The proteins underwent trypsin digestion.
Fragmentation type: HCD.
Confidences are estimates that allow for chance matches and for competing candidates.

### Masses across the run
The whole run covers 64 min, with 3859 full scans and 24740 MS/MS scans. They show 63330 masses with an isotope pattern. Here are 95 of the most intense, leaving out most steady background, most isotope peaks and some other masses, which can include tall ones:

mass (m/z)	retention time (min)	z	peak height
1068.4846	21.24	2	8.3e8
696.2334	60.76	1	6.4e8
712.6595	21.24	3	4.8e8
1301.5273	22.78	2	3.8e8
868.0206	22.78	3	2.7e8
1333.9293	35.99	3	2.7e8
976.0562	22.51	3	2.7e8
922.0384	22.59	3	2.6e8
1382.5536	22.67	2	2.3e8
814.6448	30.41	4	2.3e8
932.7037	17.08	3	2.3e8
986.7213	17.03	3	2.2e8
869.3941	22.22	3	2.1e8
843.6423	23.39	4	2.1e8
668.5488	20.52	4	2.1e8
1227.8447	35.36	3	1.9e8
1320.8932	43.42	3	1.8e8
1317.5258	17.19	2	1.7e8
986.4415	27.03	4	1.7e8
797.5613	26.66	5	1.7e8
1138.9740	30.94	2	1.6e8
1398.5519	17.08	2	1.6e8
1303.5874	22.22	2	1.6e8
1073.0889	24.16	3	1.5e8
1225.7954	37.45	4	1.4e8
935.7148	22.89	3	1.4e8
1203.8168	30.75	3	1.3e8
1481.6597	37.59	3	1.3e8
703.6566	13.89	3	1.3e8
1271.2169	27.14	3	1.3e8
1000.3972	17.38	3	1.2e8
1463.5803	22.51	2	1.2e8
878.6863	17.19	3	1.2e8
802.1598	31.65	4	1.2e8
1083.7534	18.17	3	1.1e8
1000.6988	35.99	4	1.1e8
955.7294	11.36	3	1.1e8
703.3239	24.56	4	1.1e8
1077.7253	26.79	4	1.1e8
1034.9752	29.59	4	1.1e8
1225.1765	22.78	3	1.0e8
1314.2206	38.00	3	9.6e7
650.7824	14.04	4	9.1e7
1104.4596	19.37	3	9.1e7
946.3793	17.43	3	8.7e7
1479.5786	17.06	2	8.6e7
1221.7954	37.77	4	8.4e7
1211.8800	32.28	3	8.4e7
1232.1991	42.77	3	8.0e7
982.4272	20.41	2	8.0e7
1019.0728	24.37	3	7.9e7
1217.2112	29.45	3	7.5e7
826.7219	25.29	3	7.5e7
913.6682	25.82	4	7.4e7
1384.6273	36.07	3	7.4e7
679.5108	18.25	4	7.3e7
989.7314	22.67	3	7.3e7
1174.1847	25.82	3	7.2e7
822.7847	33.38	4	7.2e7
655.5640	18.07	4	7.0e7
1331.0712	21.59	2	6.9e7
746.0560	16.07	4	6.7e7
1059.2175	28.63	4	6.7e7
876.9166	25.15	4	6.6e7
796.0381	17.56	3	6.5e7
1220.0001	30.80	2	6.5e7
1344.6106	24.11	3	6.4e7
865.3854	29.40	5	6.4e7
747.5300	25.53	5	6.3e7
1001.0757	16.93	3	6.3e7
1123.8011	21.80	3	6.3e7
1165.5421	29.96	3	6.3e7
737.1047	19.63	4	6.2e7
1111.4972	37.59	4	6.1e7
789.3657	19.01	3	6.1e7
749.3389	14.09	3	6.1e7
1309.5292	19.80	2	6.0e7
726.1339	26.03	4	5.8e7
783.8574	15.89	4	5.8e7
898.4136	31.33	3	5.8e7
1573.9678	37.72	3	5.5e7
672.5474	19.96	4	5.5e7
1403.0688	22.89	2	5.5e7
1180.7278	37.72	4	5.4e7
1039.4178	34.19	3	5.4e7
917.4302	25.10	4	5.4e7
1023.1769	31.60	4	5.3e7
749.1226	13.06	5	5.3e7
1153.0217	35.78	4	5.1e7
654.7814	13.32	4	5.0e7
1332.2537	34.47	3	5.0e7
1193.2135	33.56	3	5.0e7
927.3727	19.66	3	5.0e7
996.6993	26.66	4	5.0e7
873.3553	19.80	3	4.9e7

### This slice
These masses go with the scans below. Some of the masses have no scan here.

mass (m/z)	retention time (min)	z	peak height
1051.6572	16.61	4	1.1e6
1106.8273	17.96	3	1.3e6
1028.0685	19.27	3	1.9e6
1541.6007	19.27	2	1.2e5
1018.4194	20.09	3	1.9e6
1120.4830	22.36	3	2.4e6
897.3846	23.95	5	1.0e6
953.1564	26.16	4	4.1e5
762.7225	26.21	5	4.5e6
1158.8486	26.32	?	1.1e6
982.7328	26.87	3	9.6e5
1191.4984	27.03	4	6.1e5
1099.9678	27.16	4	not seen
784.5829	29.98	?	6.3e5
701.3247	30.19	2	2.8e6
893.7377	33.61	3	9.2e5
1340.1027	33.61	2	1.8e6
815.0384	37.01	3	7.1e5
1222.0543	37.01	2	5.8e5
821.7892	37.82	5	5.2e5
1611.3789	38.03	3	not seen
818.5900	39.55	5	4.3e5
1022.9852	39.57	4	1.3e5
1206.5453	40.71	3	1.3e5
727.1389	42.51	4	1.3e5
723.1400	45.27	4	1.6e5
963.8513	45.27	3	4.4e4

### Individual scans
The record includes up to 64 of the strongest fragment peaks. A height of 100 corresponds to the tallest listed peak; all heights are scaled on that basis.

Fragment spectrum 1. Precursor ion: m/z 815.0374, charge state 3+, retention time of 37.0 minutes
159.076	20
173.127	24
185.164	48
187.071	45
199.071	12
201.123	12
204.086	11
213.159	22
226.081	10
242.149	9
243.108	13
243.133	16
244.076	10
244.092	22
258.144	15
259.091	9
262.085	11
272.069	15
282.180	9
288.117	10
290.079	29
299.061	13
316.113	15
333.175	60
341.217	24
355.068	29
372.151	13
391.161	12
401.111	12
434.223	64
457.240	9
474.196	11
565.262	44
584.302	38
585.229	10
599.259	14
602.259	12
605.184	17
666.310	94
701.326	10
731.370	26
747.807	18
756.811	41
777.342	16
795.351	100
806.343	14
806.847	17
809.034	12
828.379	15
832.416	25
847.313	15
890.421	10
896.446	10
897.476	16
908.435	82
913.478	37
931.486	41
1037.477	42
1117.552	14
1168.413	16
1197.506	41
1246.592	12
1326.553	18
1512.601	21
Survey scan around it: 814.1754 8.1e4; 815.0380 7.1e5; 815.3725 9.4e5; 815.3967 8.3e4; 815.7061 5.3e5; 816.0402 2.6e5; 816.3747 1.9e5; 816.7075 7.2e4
Peak labels:
y(3) +GEK 333.175
y(4) +T 434.223
y(5) +M 565.262
y(6) +T 666.310
y(7) +E 795.351
y(8) +L 908.435
y(9) +E 1037.477
y(10) +C[Carbamidomethyl] 1197.506
y(10)^2 599.259
y(11) +E 1326.553
y(13) +GE 1512.601
y(13)^2 756.811
y(14)^2 +V 806.343
b(2) +VI 213.159
b(3) +Q 341.217
b(5) +NE 584.302
b(6) +F 731.370
b(7) +T 832.416
b(8) +V 931.486
b(10) +GE 1117.552
b(11) +E 1246.592
y(2)-H2O 258.144
y(7)-H2O 777.342
y(8)-H2O 890.421
y(13)-H2O^2 747.807
b(8)-H2O 913.478
a(2) 185.164
prec-H2O^3 809.034
int. TG 159.076
int. TV-CO 173.127
int. GE 187.071
int. TV 201.123
int. NE-H2O 226.081
int. IQ 242.149
int. QN 243.108
int. EL 243.133
int. NE 244.092
int. EE 259.091
int. EC[Carbamidomethyl]-CO 262.085
int. EC[Carbamidomethyl]-H2O 272.069
int. TGE 288.117
int. EC[Carbamidomethyl] 290.079
int. GEE 316.113
int. QNE 372.151
int. NEF 391.161
y(14)^2+i 806.847
Peptide call: VIQNEFTVGEEC[Carbamidomethyl]ELETMTGEK
How sure: 0.99
Not ruled out: none in contention

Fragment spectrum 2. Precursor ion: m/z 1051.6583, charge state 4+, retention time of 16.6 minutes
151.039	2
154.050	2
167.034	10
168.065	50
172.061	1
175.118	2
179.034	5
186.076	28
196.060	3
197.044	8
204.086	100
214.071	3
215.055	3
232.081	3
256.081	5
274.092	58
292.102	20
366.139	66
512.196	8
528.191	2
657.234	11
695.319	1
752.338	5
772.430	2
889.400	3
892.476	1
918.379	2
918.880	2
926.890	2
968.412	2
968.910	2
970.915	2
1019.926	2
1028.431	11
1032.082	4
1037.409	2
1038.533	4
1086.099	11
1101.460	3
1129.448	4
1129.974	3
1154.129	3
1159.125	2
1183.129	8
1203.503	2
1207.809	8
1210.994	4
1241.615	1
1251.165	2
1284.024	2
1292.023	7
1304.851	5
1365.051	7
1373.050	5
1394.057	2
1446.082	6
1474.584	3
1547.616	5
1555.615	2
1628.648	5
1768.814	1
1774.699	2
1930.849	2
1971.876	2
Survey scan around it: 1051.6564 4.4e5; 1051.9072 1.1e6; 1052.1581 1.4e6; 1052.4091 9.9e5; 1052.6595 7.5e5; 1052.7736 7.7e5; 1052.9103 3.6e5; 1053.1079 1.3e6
Peak labels: no assignments
Peptide call: unassigned

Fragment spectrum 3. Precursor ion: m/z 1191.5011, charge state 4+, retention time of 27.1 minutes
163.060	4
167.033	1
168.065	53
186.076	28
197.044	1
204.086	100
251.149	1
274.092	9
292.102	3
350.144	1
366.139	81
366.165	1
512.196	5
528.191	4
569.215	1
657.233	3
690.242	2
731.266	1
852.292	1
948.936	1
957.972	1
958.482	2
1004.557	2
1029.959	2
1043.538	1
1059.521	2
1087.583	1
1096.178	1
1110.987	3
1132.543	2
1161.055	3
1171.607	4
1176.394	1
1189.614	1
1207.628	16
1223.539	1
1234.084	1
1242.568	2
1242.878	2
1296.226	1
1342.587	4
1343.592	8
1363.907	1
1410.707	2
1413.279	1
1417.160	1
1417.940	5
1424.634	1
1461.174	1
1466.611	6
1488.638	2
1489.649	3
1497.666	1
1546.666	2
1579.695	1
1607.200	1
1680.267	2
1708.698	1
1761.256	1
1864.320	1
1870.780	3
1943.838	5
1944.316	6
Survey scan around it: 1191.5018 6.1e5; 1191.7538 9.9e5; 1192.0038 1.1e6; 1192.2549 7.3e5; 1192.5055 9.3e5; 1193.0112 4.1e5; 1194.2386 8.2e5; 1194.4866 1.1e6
Peak labels: no assignments
Peptide call: none found

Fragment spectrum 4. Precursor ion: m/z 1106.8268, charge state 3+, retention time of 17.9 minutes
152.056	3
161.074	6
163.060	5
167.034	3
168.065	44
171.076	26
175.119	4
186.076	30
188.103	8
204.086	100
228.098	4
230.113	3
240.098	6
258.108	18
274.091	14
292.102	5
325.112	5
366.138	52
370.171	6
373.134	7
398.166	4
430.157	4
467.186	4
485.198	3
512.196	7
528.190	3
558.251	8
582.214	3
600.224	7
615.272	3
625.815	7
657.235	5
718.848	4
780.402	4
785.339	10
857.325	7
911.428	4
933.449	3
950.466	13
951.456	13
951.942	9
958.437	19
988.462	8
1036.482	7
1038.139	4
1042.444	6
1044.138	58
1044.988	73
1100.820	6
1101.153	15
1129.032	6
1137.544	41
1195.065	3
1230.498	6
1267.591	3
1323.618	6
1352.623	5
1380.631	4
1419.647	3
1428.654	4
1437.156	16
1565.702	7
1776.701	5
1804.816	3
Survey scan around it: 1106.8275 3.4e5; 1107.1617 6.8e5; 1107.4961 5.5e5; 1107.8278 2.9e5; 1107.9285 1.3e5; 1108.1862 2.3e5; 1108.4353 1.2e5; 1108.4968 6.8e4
Peak labels:
y(1) +R 175.119
y(8) 780.402
y(10) +P[Oxidation]G 950.466
y(13)^2 +SGR 625.815
y(15)^2 +GE 718.848
y(19)^2 911.428
y(21)^2 +GP 988.462
y(22)^2 +P[Oxidation] 1044.988
y(24)^2 +GK 1137.544
y(25)^2 +D 1195.065
y(28)^2 +P[Oxidation]GS 1323.618
y(30)^2 +GG 1380.631
y(31)^2 +P[Oxidation] 1437.156
y(34)^2 +P[Oxidation]GS 1565.702
y(34)^3 1044.138
b(14) 1230.498
y(10)-NH3 933.449
y(15)-NH3 1419.647
y(19)-NH3 1804.816
y(22)-NH3^2 1036.482
y(24)-NH3^2 1129.032
y(31)-NH3^2 1428.654
a(2) 161.074
prec-H2O^3 1100.820
prec-NH3^3 1101.153
int. P[Oxidation]GG 228.098
int. P[Oxidation]GS-H2O 240.098
int. P[Oxidation]GS 258.108
int. P[Oxidation]GSD 373.134
int. P[Oxidation]GGP[Oxidation]G 398.166
int. P[Oxidation]GSDG 430.157
int. P[Oxidation]GSP[Oxidation]GG 485.198
int. P[Oxidation]GSDGK 558.251
Peptide call: GMP[Oxidation]GSP[Oxidation]GGP[Oxidation]GSDGKP[Oxidation]GPP[Oxidation]GSQGESGRP[Oxidation]GP[Oxidation]PGPSGPR
How sure: 0.30
Not ruled out: GM[Oxidation]PGSP[Oxidation]GGP[Oxidation]GSDGKP[Oxidation]GPP[Oxidation]GSQGESGRP[Oxidation]GPP[Oxidation]GPSGPR (confidence 0.05)

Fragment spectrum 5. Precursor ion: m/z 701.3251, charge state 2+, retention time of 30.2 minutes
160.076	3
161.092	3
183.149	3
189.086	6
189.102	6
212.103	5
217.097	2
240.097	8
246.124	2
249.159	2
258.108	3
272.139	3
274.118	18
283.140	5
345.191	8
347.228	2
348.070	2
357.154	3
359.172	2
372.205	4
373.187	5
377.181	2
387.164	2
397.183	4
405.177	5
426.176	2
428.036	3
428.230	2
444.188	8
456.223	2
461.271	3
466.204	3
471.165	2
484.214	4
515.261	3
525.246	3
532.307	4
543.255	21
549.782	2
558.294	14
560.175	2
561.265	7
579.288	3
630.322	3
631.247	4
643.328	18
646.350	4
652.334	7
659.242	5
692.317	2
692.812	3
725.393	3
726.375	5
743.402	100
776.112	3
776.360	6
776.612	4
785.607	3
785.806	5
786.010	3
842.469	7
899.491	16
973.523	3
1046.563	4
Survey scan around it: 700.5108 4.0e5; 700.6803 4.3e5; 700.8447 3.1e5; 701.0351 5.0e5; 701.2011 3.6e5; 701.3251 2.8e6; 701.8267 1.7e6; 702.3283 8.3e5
Peak labels:
y(3) +SIK 347.228
y(4) +N 461.271
y(5) +A 532.307
y(6) +N 646.350
y(7) +P 743.402
y(7)^2 372.205
y(8) +V 842.469
y(9) +G 899.491
y(10) +F 1046.563
b(2) +ST 189.086
b(5) +S[Phospho]FG 560.175
b(6) +V 659.242
y(7)-H2O 725.393
y(7)-NH3 726.375
y(11)-H3PO4^2 558.294
b(3)-H3PO4 258.108
b(4)-H3PO4 405.177
b(6)-H3PO4 561.265
a(2) 161.092
a(6) 631.247
prec-H3PO4^2 652.334
prec-H2O^2 692.317
prec-NH3^2 692.812
int. PN 212.103
int. PNA 283.140
int. NANS 387.164
int. PNAN 397.183
int. S[Phospho]FGV 471.165
int. PNANS 484.214
Peptide call: STS[Phospho]FGVPNANSIK
How sure: 0.98
Not ruled out: none in contention

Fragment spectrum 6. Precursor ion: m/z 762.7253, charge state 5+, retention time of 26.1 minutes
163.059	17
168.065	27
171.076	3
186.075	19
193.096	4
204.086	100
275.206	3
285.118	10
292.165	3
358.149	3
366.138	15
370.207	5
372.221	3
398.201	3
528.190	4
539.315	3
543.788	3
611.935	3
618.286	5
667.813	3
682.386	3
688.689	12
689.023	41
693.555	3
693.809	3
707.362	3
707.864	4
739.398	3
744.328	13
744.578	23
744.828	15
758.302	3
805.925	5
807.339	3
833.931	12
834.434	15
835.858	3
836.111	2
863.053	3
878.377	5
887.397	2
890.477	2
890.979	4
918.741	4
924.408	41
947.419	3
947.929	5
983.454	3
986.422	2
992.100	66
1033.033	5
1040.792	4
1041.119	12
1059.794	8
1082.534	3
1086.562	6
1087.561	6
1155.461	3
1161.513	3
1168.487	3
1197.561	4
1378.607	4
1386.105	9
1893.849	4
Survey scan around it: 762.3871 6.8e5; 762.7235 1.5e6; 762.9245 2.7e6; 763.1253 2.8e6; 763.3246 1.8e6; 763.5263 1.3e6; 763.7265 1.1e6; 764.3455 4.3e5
Peak labels:
y(2) +KK 275.206
y(4) +TY 539.315
y(6) +AE 739.398
y(6)^2 370.207
y(8) +ED 983.454
y(9) +V 1082.534
y(10) +D 1197.561
y(11)^2 +H 667.813
y(16) 1893.849
y(16)^2 947.419
b(7) 807.339
b(8) +A 878.377
ox HexNAc-2H2O 168.065
ox HexNAc-H2O 186.075
ox HexNAc 204.086
ox HexHexNAc 366.138
ox Hex2HexNAc 528.190
Y0^4 693.555
Y1^4 744.328
Y0^3 924.408
Y1^3 992.100
Y1+Fuc^3 1040.792
Y2^3 1059.794
Y0^2 1386.105
int. YK 292.165
int. YGH 358.149
Y0^4+i 693.809
Y1^4+i 744.578
Y1^4+2i 744.828
Y1+Fuc^3+i 1041.119
Peptide call: N[Glycan:HexNAc2Hex3Fuc1]ATYGHYAPGEEFHDVEDAETYKK
How sure: 0.90
Not ruled out: none in contention

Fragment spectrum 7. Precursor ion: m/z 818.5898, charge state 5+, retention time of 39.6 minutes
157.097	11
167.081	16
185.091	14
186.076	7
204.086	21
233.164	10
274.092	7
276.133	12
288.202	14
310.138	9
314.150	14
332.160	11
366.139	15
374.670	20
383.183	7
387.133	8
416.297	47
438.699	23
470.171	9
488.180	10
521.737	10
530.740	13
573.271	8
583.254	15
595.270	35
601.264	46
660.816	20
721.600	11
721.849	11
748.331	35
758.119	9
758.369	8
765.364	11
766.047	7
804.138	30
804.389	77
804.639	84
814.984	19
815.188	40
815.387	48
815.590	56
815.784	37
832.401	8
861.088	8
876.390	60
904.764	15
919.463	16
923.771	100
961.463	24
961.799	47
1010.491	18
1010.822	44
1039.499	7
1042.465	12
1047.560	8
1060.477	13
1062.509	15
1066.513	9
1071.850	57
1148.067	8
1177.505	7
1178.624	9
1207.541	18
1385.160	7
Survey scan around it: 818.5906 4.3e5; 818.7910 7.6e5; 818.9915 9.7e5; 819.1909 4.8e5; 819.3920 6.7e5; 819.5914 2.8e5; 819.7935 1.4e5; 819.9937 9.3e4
Peak labels:
y(3) +IRK 416.297
y(7) 919.463
y(8) +K 1047.560
y(17)^2 1062.509
y(22)^3 861.088
y(23)^3 +M 904.764
y(24)^2 +G 1385.160
y(24)^3 923.771
y(25)^3 +I 961.463
y(26)^3 +F 1010.491
y(27)^3 +S 1039.499
y(28)^3 +P 1071.850
b(3) +C[Carbamidomethyl]PE 387.133
b(4) +T 488.180
b(5) +L 601.264
b(6) +F 748.331
b(7) +Q 876.390
b(9) +PS 1060.477
b(10) +F 1207.541
b(4)-H2O 470.171
b(5)-H2O 583.254
b(9)-H2O 1042.465
a(5) 573.271
prec-H2O^5 814.984
prec-NH3^5 815.188
int. PS-CO 157.097
int. PS-H2O 167.081
int. PS 185.091
int. FQ 276.133
int. PSF-H2O 314.150
int. PSF 332.160
prec-NH3^5+i 815.387
prec-NH3^5+2i 815.590
prec-NH3^5+3i 815.784
y(25)^3+i 961.799
y(26)^3+i 1010.822
Peptide call: C[Carbamidomethyl]PETLFQPSFIGMESAGIHETTYNSIMKC[Carbamidomethyl]DIDIRK
How sure: 0.90
Not ruled out: none in contention

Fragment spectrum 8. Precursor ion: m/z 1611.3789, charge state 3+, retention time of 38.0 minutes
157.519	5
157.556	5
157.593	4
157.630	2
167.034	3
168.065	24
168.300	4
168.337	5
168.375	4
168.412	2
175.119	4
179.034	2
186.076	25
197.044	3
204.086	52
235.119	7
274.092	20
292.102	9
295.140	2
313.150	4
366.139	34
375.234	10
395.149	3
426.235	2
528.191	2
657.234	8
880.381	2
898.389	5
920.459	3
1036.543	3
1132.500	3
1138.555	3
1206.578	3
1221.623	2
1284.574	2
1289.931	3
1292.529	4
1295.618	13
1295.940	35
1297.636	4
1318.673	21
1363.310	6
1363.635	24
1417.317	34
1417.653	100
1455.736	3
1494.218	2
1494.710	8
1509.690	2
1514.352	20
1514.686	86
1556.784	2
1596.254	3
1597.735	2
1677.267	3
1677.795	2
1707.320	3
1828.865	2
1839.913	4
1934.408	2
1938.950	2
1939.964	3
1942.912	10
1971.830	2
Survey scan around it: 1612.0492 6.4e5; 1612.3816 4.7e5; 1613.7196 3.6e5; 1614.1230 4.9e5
Peak labels: no assignments
Peptide call: no confident match

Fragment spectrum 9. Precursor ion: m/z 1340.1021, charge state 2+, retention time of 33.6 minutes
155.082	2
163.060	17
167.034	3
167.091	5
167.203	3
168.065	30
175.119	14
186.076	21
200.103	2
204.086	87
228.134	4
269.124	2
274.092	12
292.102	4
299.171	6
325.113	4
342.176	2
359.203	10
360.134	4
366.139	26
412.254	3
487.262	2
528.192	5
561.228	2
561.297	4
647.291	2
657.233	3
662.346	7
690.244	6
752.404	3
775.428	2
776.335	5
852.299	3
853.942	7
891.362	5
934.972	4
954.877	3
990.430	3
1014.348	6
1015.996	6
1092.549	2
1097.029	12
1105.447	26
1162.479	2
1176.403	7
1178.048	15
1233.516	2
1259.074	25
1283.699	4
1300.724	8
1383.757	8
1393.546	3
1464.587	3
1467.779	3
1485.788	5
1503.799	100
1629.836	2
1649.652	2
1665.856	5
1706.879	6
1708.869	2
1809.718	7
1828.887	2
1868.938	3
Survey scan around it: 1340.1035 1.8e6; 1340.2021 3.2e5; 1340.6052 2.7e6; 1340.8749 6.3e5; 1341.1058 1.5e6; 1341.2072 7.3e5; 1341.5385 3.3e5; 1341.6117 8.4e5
Peak labels:
y(1) +R 175.119
y(5) 561.297
y(6) +T 662.346
y(7) +I 775.428
b(2) +LN 228.134
b(3) +A 299.171
b(4) +I 412.254
ox HexNAc-2H2O 168.065
ox HexNAc-H2O 186.076
ox HexNAc 204.086
ox HexHexNAc 366.139
ox Hex2HexNAc 528.192
Y1^2 752.404
Y2^2 853.942
Y3^2 934.972
Y4^2 1015.996
Y5^2 1097.029
Y0 1300.724
Y1 1503.799
Y2 1706.879
Y3 1868.938
Peptide call: LNAINITSALDR plus an N-glycan near 1378 Da; its composition is open
How sure: 0.90
Not ruled out: none in contention

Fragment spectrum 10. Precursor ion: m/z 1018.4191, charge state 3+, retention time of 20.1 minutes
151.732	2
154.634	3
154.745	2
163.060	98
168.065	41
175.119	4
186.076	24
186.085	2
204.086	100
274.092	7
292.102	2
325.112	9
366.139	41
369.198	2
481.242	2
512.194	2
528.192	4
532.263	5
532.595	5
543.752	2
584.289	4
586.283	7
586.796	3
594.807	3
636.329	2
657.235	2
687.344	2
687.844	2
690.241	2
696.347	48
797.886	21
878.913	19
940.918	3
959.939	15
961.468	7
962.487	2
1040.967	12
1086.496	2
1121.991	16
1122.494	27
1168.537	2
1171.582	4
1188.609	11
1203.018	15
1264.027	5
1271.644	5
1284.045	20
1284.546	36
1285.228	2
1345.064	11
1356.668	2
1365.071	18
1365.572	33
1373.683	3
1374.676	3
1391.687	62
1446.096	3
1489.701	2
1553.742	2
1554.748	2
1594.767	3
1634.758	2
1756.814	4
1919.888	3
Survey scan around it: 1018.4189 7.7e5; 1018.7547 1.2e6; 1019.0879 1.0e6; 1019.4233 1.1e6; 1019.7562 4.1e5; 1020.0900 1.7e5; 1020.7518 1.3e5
Peak labels:
y(1) +R 175.119
y(3) +GH 369.198
y(5) +SQ 584.289
y(8)^2 +YTL 481.242
ox HexNAc-2H2O 168.065
ox HexNAc-H2O 186.076
ox HexNAc 204.086
ox HexHexNAc 366.139
ox Hex2HexNAc 528.192
Y2^3 532.263
Y3^3 586.283
Y0^2 594.807
Y1^2 696.347
Y2^2 797.886
Y3^2 878.913
Y4^2 959.939
Y5^2 1040.967
Y0 1188.609
Y1 1391.687
Y2 1594.767
Y3 1756.814
int. QG 186.085
Y2^3+i 532.595
Peptide call: LNYTLSQGHR with an N-glycan of about 1865 Da, composition not settled
How sure: 0.90
Not ruled out: none in contention

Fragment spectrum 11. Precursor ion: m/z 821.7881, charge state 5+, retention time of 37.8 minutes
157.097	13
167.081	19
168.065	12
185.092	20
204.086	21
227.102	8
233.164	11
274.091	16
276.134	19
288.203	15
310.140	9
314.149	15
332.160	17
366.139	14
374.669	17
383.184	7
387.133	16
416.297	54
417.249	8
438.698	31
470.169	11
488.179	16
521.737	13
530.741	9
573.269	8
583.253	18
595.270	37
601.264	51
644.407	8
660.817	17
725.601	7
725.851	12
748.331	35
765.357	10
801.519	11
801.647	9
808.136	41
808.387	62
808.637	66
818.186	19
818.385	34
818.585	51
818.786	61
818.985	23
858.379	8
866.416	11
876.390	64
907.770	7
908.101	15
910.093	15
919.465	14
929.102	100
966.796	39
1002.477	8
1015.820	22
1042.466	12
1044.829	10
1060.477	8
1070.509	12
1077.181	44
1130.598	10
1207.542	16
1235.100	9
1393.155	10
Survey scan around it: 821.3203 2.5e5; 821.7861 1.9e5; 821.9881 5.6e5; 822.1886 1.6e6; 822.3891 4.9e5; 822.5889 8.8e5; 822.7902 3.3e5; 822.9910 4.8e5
Against scan 7, the neutral mass is about 15.99 Da heavier. The peaks in common include that scan's b(4), b(5), b(6), b(7), b(9), b(10), y(3) and y(7). Shifted by that mass, divided by the ion's charge: scan 7's y(17)^2 to 1070.509, y(22)^3 to 866.416, y(23)^3 to 910.093, y(24)^2 to 1393.155, y(24)^3 to 929.102.
Peak labels:
y(3) +IRK 416.297
y(5) +ID 644.407
y(7) +C[Carbamidomethyl]D 919.465
y(17)^2 1070.509
y(22)^3 866.416
y(23)^3 +M 910.093
y(24)^2 +G 1393.155
y(24)^3 929.102
y(25)^3 +I 966.796
y(26)^3 +F 1015.820
y(27)^3 +S 1044.829
y(28)^3 +P 1077.181
b(3) +C[Carbamidomethyl]PE 387.133
b(4) +T 488.179
b(5) +L 601.264
b(6) +F 748.331
b(7) +Q 876.390
b(9) +PS 1060.477
b(10) +F 1207.542
y(9)-CH4SO 1130.598
b(4)-H2O 470.169
b(5)-H2O 583.253
b(7)-H2O 858.379
b(9)-H2O 1042.466
a(5) 573.269
prec-H2O^5 818.186
prec-NH3^5 818.385
int. PS-CO 157.097
int. PS-H2O 167.081
int. PS 185.092
int. PE 227.102
int. FQ 276.134
int. PSF-H2O 314.149
int. PSF 332.160
prec-NH3^5+i 818.585
prec-NH3^5+2i 818.786
prec-NH3^5+3i 818.985
Peptide call: C[Carbamidomethyl]PETLFQPSFIGMESAGIHETTYNSIM[Oxidation]KC[Carbamidomethyl]DIDIRK
How sure: 0.80
Not ruled out: C[Carbamidomethyl]PETLFQPSFIGM[Oxidation]ESAGIHETTYNSIMKC[Carbamidomethyl]DIDIRK (confidence 0.10)

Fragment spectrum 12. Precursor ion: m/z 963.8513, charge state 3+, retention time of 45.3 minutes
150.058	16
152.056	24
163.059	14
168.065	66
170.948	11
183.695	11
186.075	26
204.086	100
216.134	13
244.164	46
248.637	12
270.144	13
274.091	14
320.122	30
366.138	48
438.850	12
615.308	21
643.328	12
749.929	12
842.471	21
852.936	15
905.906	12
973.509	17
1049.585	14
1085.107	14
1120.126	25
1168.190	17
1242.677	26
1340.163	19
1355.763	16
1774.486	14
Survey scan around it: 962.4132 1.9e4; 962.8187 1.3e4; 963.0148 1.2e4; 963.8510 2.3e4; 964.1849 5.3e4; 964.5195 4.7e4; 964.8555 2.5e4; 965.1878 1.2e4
Peak labels:
y(2) +PK 244.164
y(6) 615.308
y(8) +KV 842.471
y(9) +M 973.509
y(12) +GVL 1242.677
y(13) +I 1355.763
y(23)^2 1120.126
b(18)^2 852.936
b(3)-H2O 320.122
Peptide call: YSSLAEAASKADGLAVIGVLMKVGEANPK
How sure: 0.90
Not ruled out: none in contention

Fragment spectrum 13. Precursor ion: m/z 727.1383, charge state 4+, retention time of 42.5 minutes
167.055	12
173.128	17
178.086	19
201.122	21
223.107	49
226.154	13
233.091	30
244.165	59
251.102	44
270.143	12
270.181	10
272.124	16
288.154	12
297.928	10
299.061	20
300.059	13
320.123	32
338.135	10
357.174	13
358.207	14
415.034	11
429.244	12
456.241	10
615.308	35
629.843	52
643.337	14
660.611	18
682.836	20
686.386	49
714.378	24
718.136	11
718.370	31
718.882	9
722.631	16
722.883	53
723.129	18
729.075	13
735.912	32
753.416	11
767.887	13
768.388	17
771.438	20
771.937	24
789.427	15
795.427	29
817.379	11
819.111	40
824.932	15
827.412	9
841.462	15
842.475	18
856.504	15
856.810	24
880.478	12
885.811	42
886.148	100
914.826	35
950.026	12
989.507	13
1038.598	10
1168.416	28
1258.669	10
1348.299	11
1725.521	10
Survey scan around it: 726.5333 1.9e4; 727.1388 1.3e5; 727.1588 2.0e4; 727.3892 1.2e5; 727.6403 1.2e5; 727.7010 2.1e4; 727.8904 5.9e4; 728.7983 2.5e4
Compared with scan 12, this peptide measures about 15.99 Da heavier. Recurring here: scan 12's y(2), y(6) and y(8). Moved by the same mass: that scan's y(9) to 989.507, y(12) to 1258.669.
Peak labels:
y(2) +PK 244.165
y(3) +N 358.207
y(4) +A 429.244
y(6) +GE 615.308
y(7) +V 714.378
y(8) +K 842.475
y(9) +M[Oxidation] 989.507
y(12) +GVL 1258.669
y(12)^2 629.843
y(13)^2 +I 686.386
y(14)^2 +V 735.912
y(15)^2 +A 771.438
y(24)^3 795.427
y(25)^3 +A 819.111
y(26)^3 +L 856.810
y(27)^3 +S 885.811
y(28)^3 +S 914.826
b(2) +YS 251.102
b(3) +S 338.135
b(14)^2 682.836
b(16)^2 +AV 767.887
y(2)-H2O 226.154
y(10)-CH4SO 1038.598
b(2)-H2O 233.091
b(3)-H2O 320.123
a(2) 223.107
prec-H2O^4 722.631
prec-NH3^4 722.883
int. SL-CO 173.128
int. SL 201.122
int. SSL-H2O 270.143
int. VIG 270.181
int. AEA 272.124
int. SSL 288.154
int. ADGL 357.174
prec-NH3^4+i 723.129
b(16)^2+i 768.388
y(15)^2+i 771.937
y(27)^3+i 886.148
Peptide call: YSSLAEAASKADGLAVIGVLM[Oxidation]KVGEANPK
How sure: 0.99
Not ruled out: none in contention

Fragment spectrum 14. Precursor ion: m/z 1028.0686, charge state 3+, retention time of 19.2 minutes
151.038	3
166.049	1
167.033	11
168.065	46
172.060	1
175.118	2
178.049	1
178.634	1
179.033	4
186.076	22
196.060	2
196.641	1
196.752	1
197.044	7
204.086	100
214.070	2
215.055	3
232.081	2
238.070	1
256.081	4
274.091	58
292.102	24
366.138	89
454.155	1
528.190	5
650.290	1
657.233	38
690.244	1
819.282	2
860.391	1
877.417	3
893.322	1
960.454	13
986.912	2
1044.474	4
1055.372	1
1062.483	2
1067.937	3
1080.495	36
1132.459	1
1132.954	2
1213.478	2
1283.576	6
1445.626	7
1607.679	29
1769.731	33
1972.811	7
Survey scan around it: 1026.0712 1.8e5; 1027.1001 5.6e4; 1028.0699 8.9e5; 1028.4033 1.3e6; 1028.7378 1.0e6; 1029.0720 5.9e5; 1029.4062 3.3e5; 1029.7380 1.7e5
Peak labels:
y(1) +R 175.118
y(5) 650.290
ox HexNAc-2H2O 168.065
ox HexNAc-H2O 186.076
ox HexNAc 204.086
ox NeuAc-H2O 274.091
ox NeuAc 292.102
ox HexHexNAc 366.138
ox Hex2HexNAc 528.190
ox HexHexNAcNeuAc 657.233
Y0 877.417
Y1 1080.495
Y2 1283.576
Y3 1445.626
Y4 1607.679
Y5 1769.731
Peptide call: N[Glycan:HexNAc4Hex5NeuAc2]ISC[Carbamidomethyl]VER
How sure: 0.90
Not ruled out: none in contention

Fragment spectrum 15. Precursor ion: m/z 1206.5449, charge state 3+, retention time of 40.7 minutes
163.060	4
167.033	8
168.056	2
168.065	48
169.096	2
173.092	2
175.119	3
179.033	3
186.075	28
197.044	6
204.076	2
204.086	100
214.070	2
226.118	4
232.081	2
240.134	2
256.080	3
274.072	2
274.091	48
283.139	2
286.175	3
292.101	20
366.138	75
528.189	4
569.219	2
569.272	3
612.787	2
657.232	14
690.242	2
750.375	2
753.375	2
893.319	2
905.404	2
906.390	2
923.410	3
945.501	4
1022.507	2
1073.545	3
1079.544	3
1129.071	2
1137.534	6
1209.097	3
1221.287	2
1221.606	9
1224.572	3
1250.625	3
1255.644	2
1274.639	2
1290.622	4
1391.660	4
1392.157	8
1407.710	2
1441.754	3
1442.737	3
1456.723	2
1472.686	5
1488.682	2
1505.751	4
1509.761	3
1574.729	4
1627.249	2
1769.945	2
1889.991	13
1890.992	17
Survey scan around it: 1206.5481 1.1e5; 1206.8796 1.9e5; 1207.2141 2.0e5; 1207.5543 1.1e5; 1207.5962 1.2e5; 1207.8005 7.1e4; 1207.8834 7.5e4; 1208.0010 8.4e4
Peak labels:
y(1) +R 175.119
b(2) +TA 173.092
b(3) +L 286.175
ox HexNAc-2H2O 168.065
ox HexNAc-H2O 186.075
ox HexNAc 204.086
ox HexHexNAc 366.138
ox Hex2HexNAc 528.189
Y1^2 945.501
Y4^2 1209.097
Y1 1889.991
Y1+i 1890.992
Peptide call: TALFPDLLAQGNASLR with an N-glycan of about 1931 Da, composition not settled
How sure: 0.90
Not ruled out: none in contention

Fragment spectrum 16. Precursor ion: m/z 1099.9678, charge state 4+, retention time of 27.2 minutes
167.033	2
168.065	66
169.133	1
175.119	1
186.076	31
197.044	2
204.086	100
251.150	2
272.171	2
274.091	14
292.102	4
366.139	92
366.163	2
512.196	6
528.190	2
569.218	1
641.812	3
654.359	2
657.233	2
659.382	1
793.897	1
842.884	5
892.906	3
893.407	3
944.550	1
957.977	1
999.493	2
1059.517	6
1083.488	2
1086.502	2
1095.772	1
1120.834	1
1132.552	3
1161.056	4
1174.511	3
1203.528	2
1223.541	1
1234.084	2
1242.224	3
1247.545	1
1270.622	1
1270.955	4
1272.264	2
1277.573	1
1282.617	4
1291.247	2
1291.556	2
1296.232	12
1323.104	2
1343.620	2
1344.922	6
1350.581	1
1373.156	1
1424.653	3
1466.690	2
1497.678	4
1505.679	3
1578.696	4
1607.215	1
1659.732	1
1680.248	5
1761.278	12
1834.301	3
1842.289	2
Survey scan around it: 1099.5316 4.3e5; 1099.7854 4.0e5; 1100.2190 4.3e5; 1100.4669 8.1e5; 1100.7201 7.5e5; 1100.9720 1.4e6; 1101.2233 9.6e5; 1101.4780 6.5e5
Peak labels:
y(1) +R 175.119
y(2) +P 272.171
y(6) 659.382
y(9) +TAL 944.550
b(2) +IH 251.150
b(14)-H2O 1497.678
ox HexNAc-2H2O 168.065
ox HexNAc-H2O 186.076
ox HexNAc 204.086
ox NeuAc-H2O 274.091
ox NeuAc 292.102
ox HexHexNAc 366.139
ox Hex2HexNAc 528.190
ox HexHexNAcNeuAc 657.233
Y0^2 957.977
Y1^2 1059.517
Y2^2 1161.056
Y4^2 1323.104
Peptide call: IHMDC[Carbamidomethyl]SNLTALATSKPR plus an N-glycan near 2482 Da; its composition is open
How sure: 0.90
Not ruled out: none in contention

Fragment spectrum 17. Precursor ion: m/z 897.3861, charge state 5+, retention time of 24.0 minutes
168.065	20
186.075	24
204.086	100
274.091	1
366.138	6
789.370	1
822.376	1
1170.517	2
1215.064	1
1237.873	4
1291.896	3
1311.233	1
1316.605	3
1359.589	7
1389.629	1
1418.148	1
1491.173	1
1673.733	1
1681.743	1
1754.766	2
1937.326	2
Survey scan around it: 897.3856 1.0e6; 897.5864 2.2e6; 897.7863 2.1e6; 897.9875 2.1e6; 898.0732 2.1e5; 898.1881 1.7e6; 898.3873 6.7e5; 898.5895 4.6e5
Peak labels: no assignments
Peptide call: unidentified

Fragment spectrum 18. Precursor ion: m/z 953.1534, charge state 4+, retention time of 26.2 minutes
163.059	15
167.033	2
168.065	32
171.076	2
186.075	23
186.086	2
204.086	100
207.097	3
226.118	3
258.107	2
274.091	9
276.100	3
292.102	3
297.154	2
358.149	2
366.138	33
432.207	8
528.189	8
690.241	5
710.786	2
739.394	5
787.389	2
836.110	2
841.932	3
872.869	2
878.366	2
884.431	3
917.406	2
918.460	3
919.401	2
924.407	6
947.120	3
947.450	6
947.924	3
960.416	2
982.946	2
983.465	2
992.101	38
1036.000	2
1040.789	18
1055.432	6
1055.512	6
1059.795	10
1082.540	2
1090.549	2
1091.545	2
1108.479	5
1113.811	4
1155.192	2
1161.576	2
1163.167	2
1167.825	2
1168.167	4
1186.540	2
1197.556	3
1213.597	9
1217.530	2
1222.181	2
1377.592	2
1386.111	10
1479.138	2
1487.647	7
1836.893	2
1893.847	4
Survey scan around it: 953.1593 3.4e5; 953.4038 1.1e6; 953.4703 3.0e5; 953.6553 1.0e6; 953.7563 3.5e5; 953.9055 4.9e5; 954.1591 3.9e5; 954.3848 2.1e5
Peak labels:
y(6) 739.394
y(8) +ED 983.465
y(9) +V 1082.540
y(10) +D 1197.556
y(16) 1893.847
y(17)^2 +A 982.946
b(2) +NA 186.086
b(8) 878.366
b(13)-NH3^2 710.786
ox HexNAc-2H2O 168.065
ox HexNAc-H2O 186.075
ox HexNAc 204.086
ox HexHexNAc 366.138
ox Hex2HexNAc 528.189
Y0^3 924.407
Y1^3 992.101
Y1+Fuc^3 1040.789
Y2^3 1059.795
Y2+Fuc^3 1108.479
Y3^3 1113.811
Y4^3 1167.825
Y0^2 1386.111
Y1^2 1487.647
int. APG 226.118
int. YGH 358.149
Y4^3+i 1168.167
Peptide call: NATYGHYAPGEEFHDVEDAETYKK, glycosylated (about 1038 Da of glycan, composition uncertain)
How sure: 0.90
Not ruled out: none in contention

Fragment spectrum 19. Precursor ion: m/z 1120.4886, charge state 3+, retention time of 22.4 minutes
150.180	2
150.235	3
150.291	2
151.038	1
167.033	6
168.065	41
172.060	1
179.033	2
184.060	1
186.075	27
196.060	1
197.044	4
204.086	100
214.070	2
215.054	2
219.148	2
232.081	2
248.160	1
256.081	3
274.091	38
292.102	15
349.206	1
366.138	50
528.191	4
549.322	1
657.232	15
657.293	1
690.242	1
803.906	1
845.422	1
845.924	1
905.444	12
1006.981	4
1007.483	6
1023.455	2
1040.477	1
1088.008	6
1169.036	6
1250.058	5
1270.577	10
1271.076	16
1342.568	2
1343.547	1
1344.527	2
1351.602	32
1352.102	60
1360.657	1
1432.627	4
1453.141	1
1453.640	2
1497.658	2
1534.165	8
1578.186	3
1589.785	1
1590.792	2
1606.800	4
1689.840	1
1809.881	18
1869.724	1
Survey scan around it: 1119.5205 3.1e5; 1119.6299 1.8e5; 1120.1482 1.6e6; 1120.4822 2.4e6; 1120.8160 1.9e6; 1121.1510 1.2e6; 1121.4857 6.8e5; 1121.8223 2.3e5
Peak labels:
y(2) +TK 248.160
y(3) +T 349.206
y(5) +SL 549.322
y(13) 1360.657
b(6) 657.293
b(10)-H2O 1040.477
a(2) 219.148
ox HexNAc-2H2O 168.065
ox HexNAc-H2O 186.075
ox HexNAc 204.086
ox NeuAc-H2O 274.091
ox NeuAc 292.102
ox HexHexNAc 366.138
ox Hex2HexNAc 528.191
ox HexHexNAcNeuAc 657.232
Y0^2 803.906
Y1^2 905.444
Y2^2 1006.981
Y3^2 1088.008
Y4^2 1169.036
Y5^2 1250.058
Y0 1606.800
Y1 1809.881
Y2^2+i 1007.483
Peptide call: FVEGSHN[Glycan:HexNAc4Hex4NeuAc1]STVSLTTK as its M+1 isotope
How sure: 0.90
Not ruled out: none in contention

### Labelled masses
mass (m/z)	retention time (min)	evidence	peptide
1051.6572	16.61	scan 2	unlabelled
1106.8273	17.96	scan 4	GMP[Oxidation]GSP[Oxidation]GGP[Oxidation]GSDGKP[Oxidation]GPP[Oxidation]GSQGESGRP[Oxidation]GP[Oxidation]PGPSGPR (only a guess)
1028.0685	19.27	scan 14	N[Glycan:HexNAc4Hex5NeuAc2]ISC[Carbamidomethyl]VER
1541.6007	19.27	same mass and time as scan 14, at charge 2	N[Glycan:HexNAc4Hex5NeuAc2]ISC[Carbamidomethyl]VER
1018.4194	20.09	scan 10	LNYTLSQGHR with an N-glycan of about 1865 Da, composition not settled
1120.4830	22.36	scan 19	FVEGSHN[Glycan:HexNAc4Hex4NeuAc1]STVSLTTK as its M+1 isotope
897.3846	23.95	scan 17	unlabelled
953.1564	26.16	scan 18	NATYGHYAPGEEFHDVEDAETYKK carrying about 1038 Da of N-glycan of unsettled composition
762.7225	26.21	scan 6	N[Glycan:HexNAc2Hex3Fuc1]ATYGHYAPGEEFHDVEDAETYKK
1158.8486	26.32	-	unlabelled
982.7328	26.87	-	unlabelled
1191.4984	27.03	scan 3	unlabelled
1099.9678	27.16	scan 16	IHMDC[Carbamidomethyl]SNLTALATSKPR with an N-glycan of about 2482 Da, composition not settled
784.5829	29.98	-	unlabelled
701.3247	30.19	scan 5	STS[Phospho]FGVPNANSIK
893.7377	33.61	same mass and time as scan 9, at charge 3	LNAINITSALDR plus an N-glycan near 1378 Da; its composition is open
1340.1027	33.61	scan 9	LNAINITSALDR, glycosylated (about 1378 Da of glycan, composition uncertain)
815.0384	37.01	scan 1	VIQNEFTVGEEC[Carbamidomethyl]ELETMTGEK
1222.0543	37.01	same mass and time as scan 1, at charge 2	VIQNEFTVGEEC[Carbamidomethyl]ELETMTGEK
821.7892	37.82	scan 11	C[Carbamidomethyl]PETLFQPSFIGMESAGIHETTYNSIM[Oxidation]KC[Carbamidomethyl]DIDIRK (site uncertain)
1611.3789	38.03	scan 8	unlabelled
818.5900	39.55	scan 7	C[Carbamidomethyl]PETLFQPSFIGMESAGIHETTYNSIMKC[Carbamidomethyl]DIDIRK
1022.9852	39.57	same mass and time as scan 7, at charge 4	C[Carbamidomethyl]PETLFQPSFIGMESAGIHETTYNSIMKC[Carbamidomethyl]DIDIRK
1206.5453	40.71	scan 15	TALFPDLLAQGNASLR with an N-glycan of about 1931 Da, composition not settled
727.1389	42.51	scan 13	YSSLAEAASKADGLAVIGVLM[Oxidation]KVGEANPK
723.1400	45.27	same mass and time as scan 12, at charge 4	YSSLAEAASKADGLAVIGVLMKVGEANPK
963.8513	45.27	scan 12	YSSLAEAASKADGLAVIGVLMKVGEANPK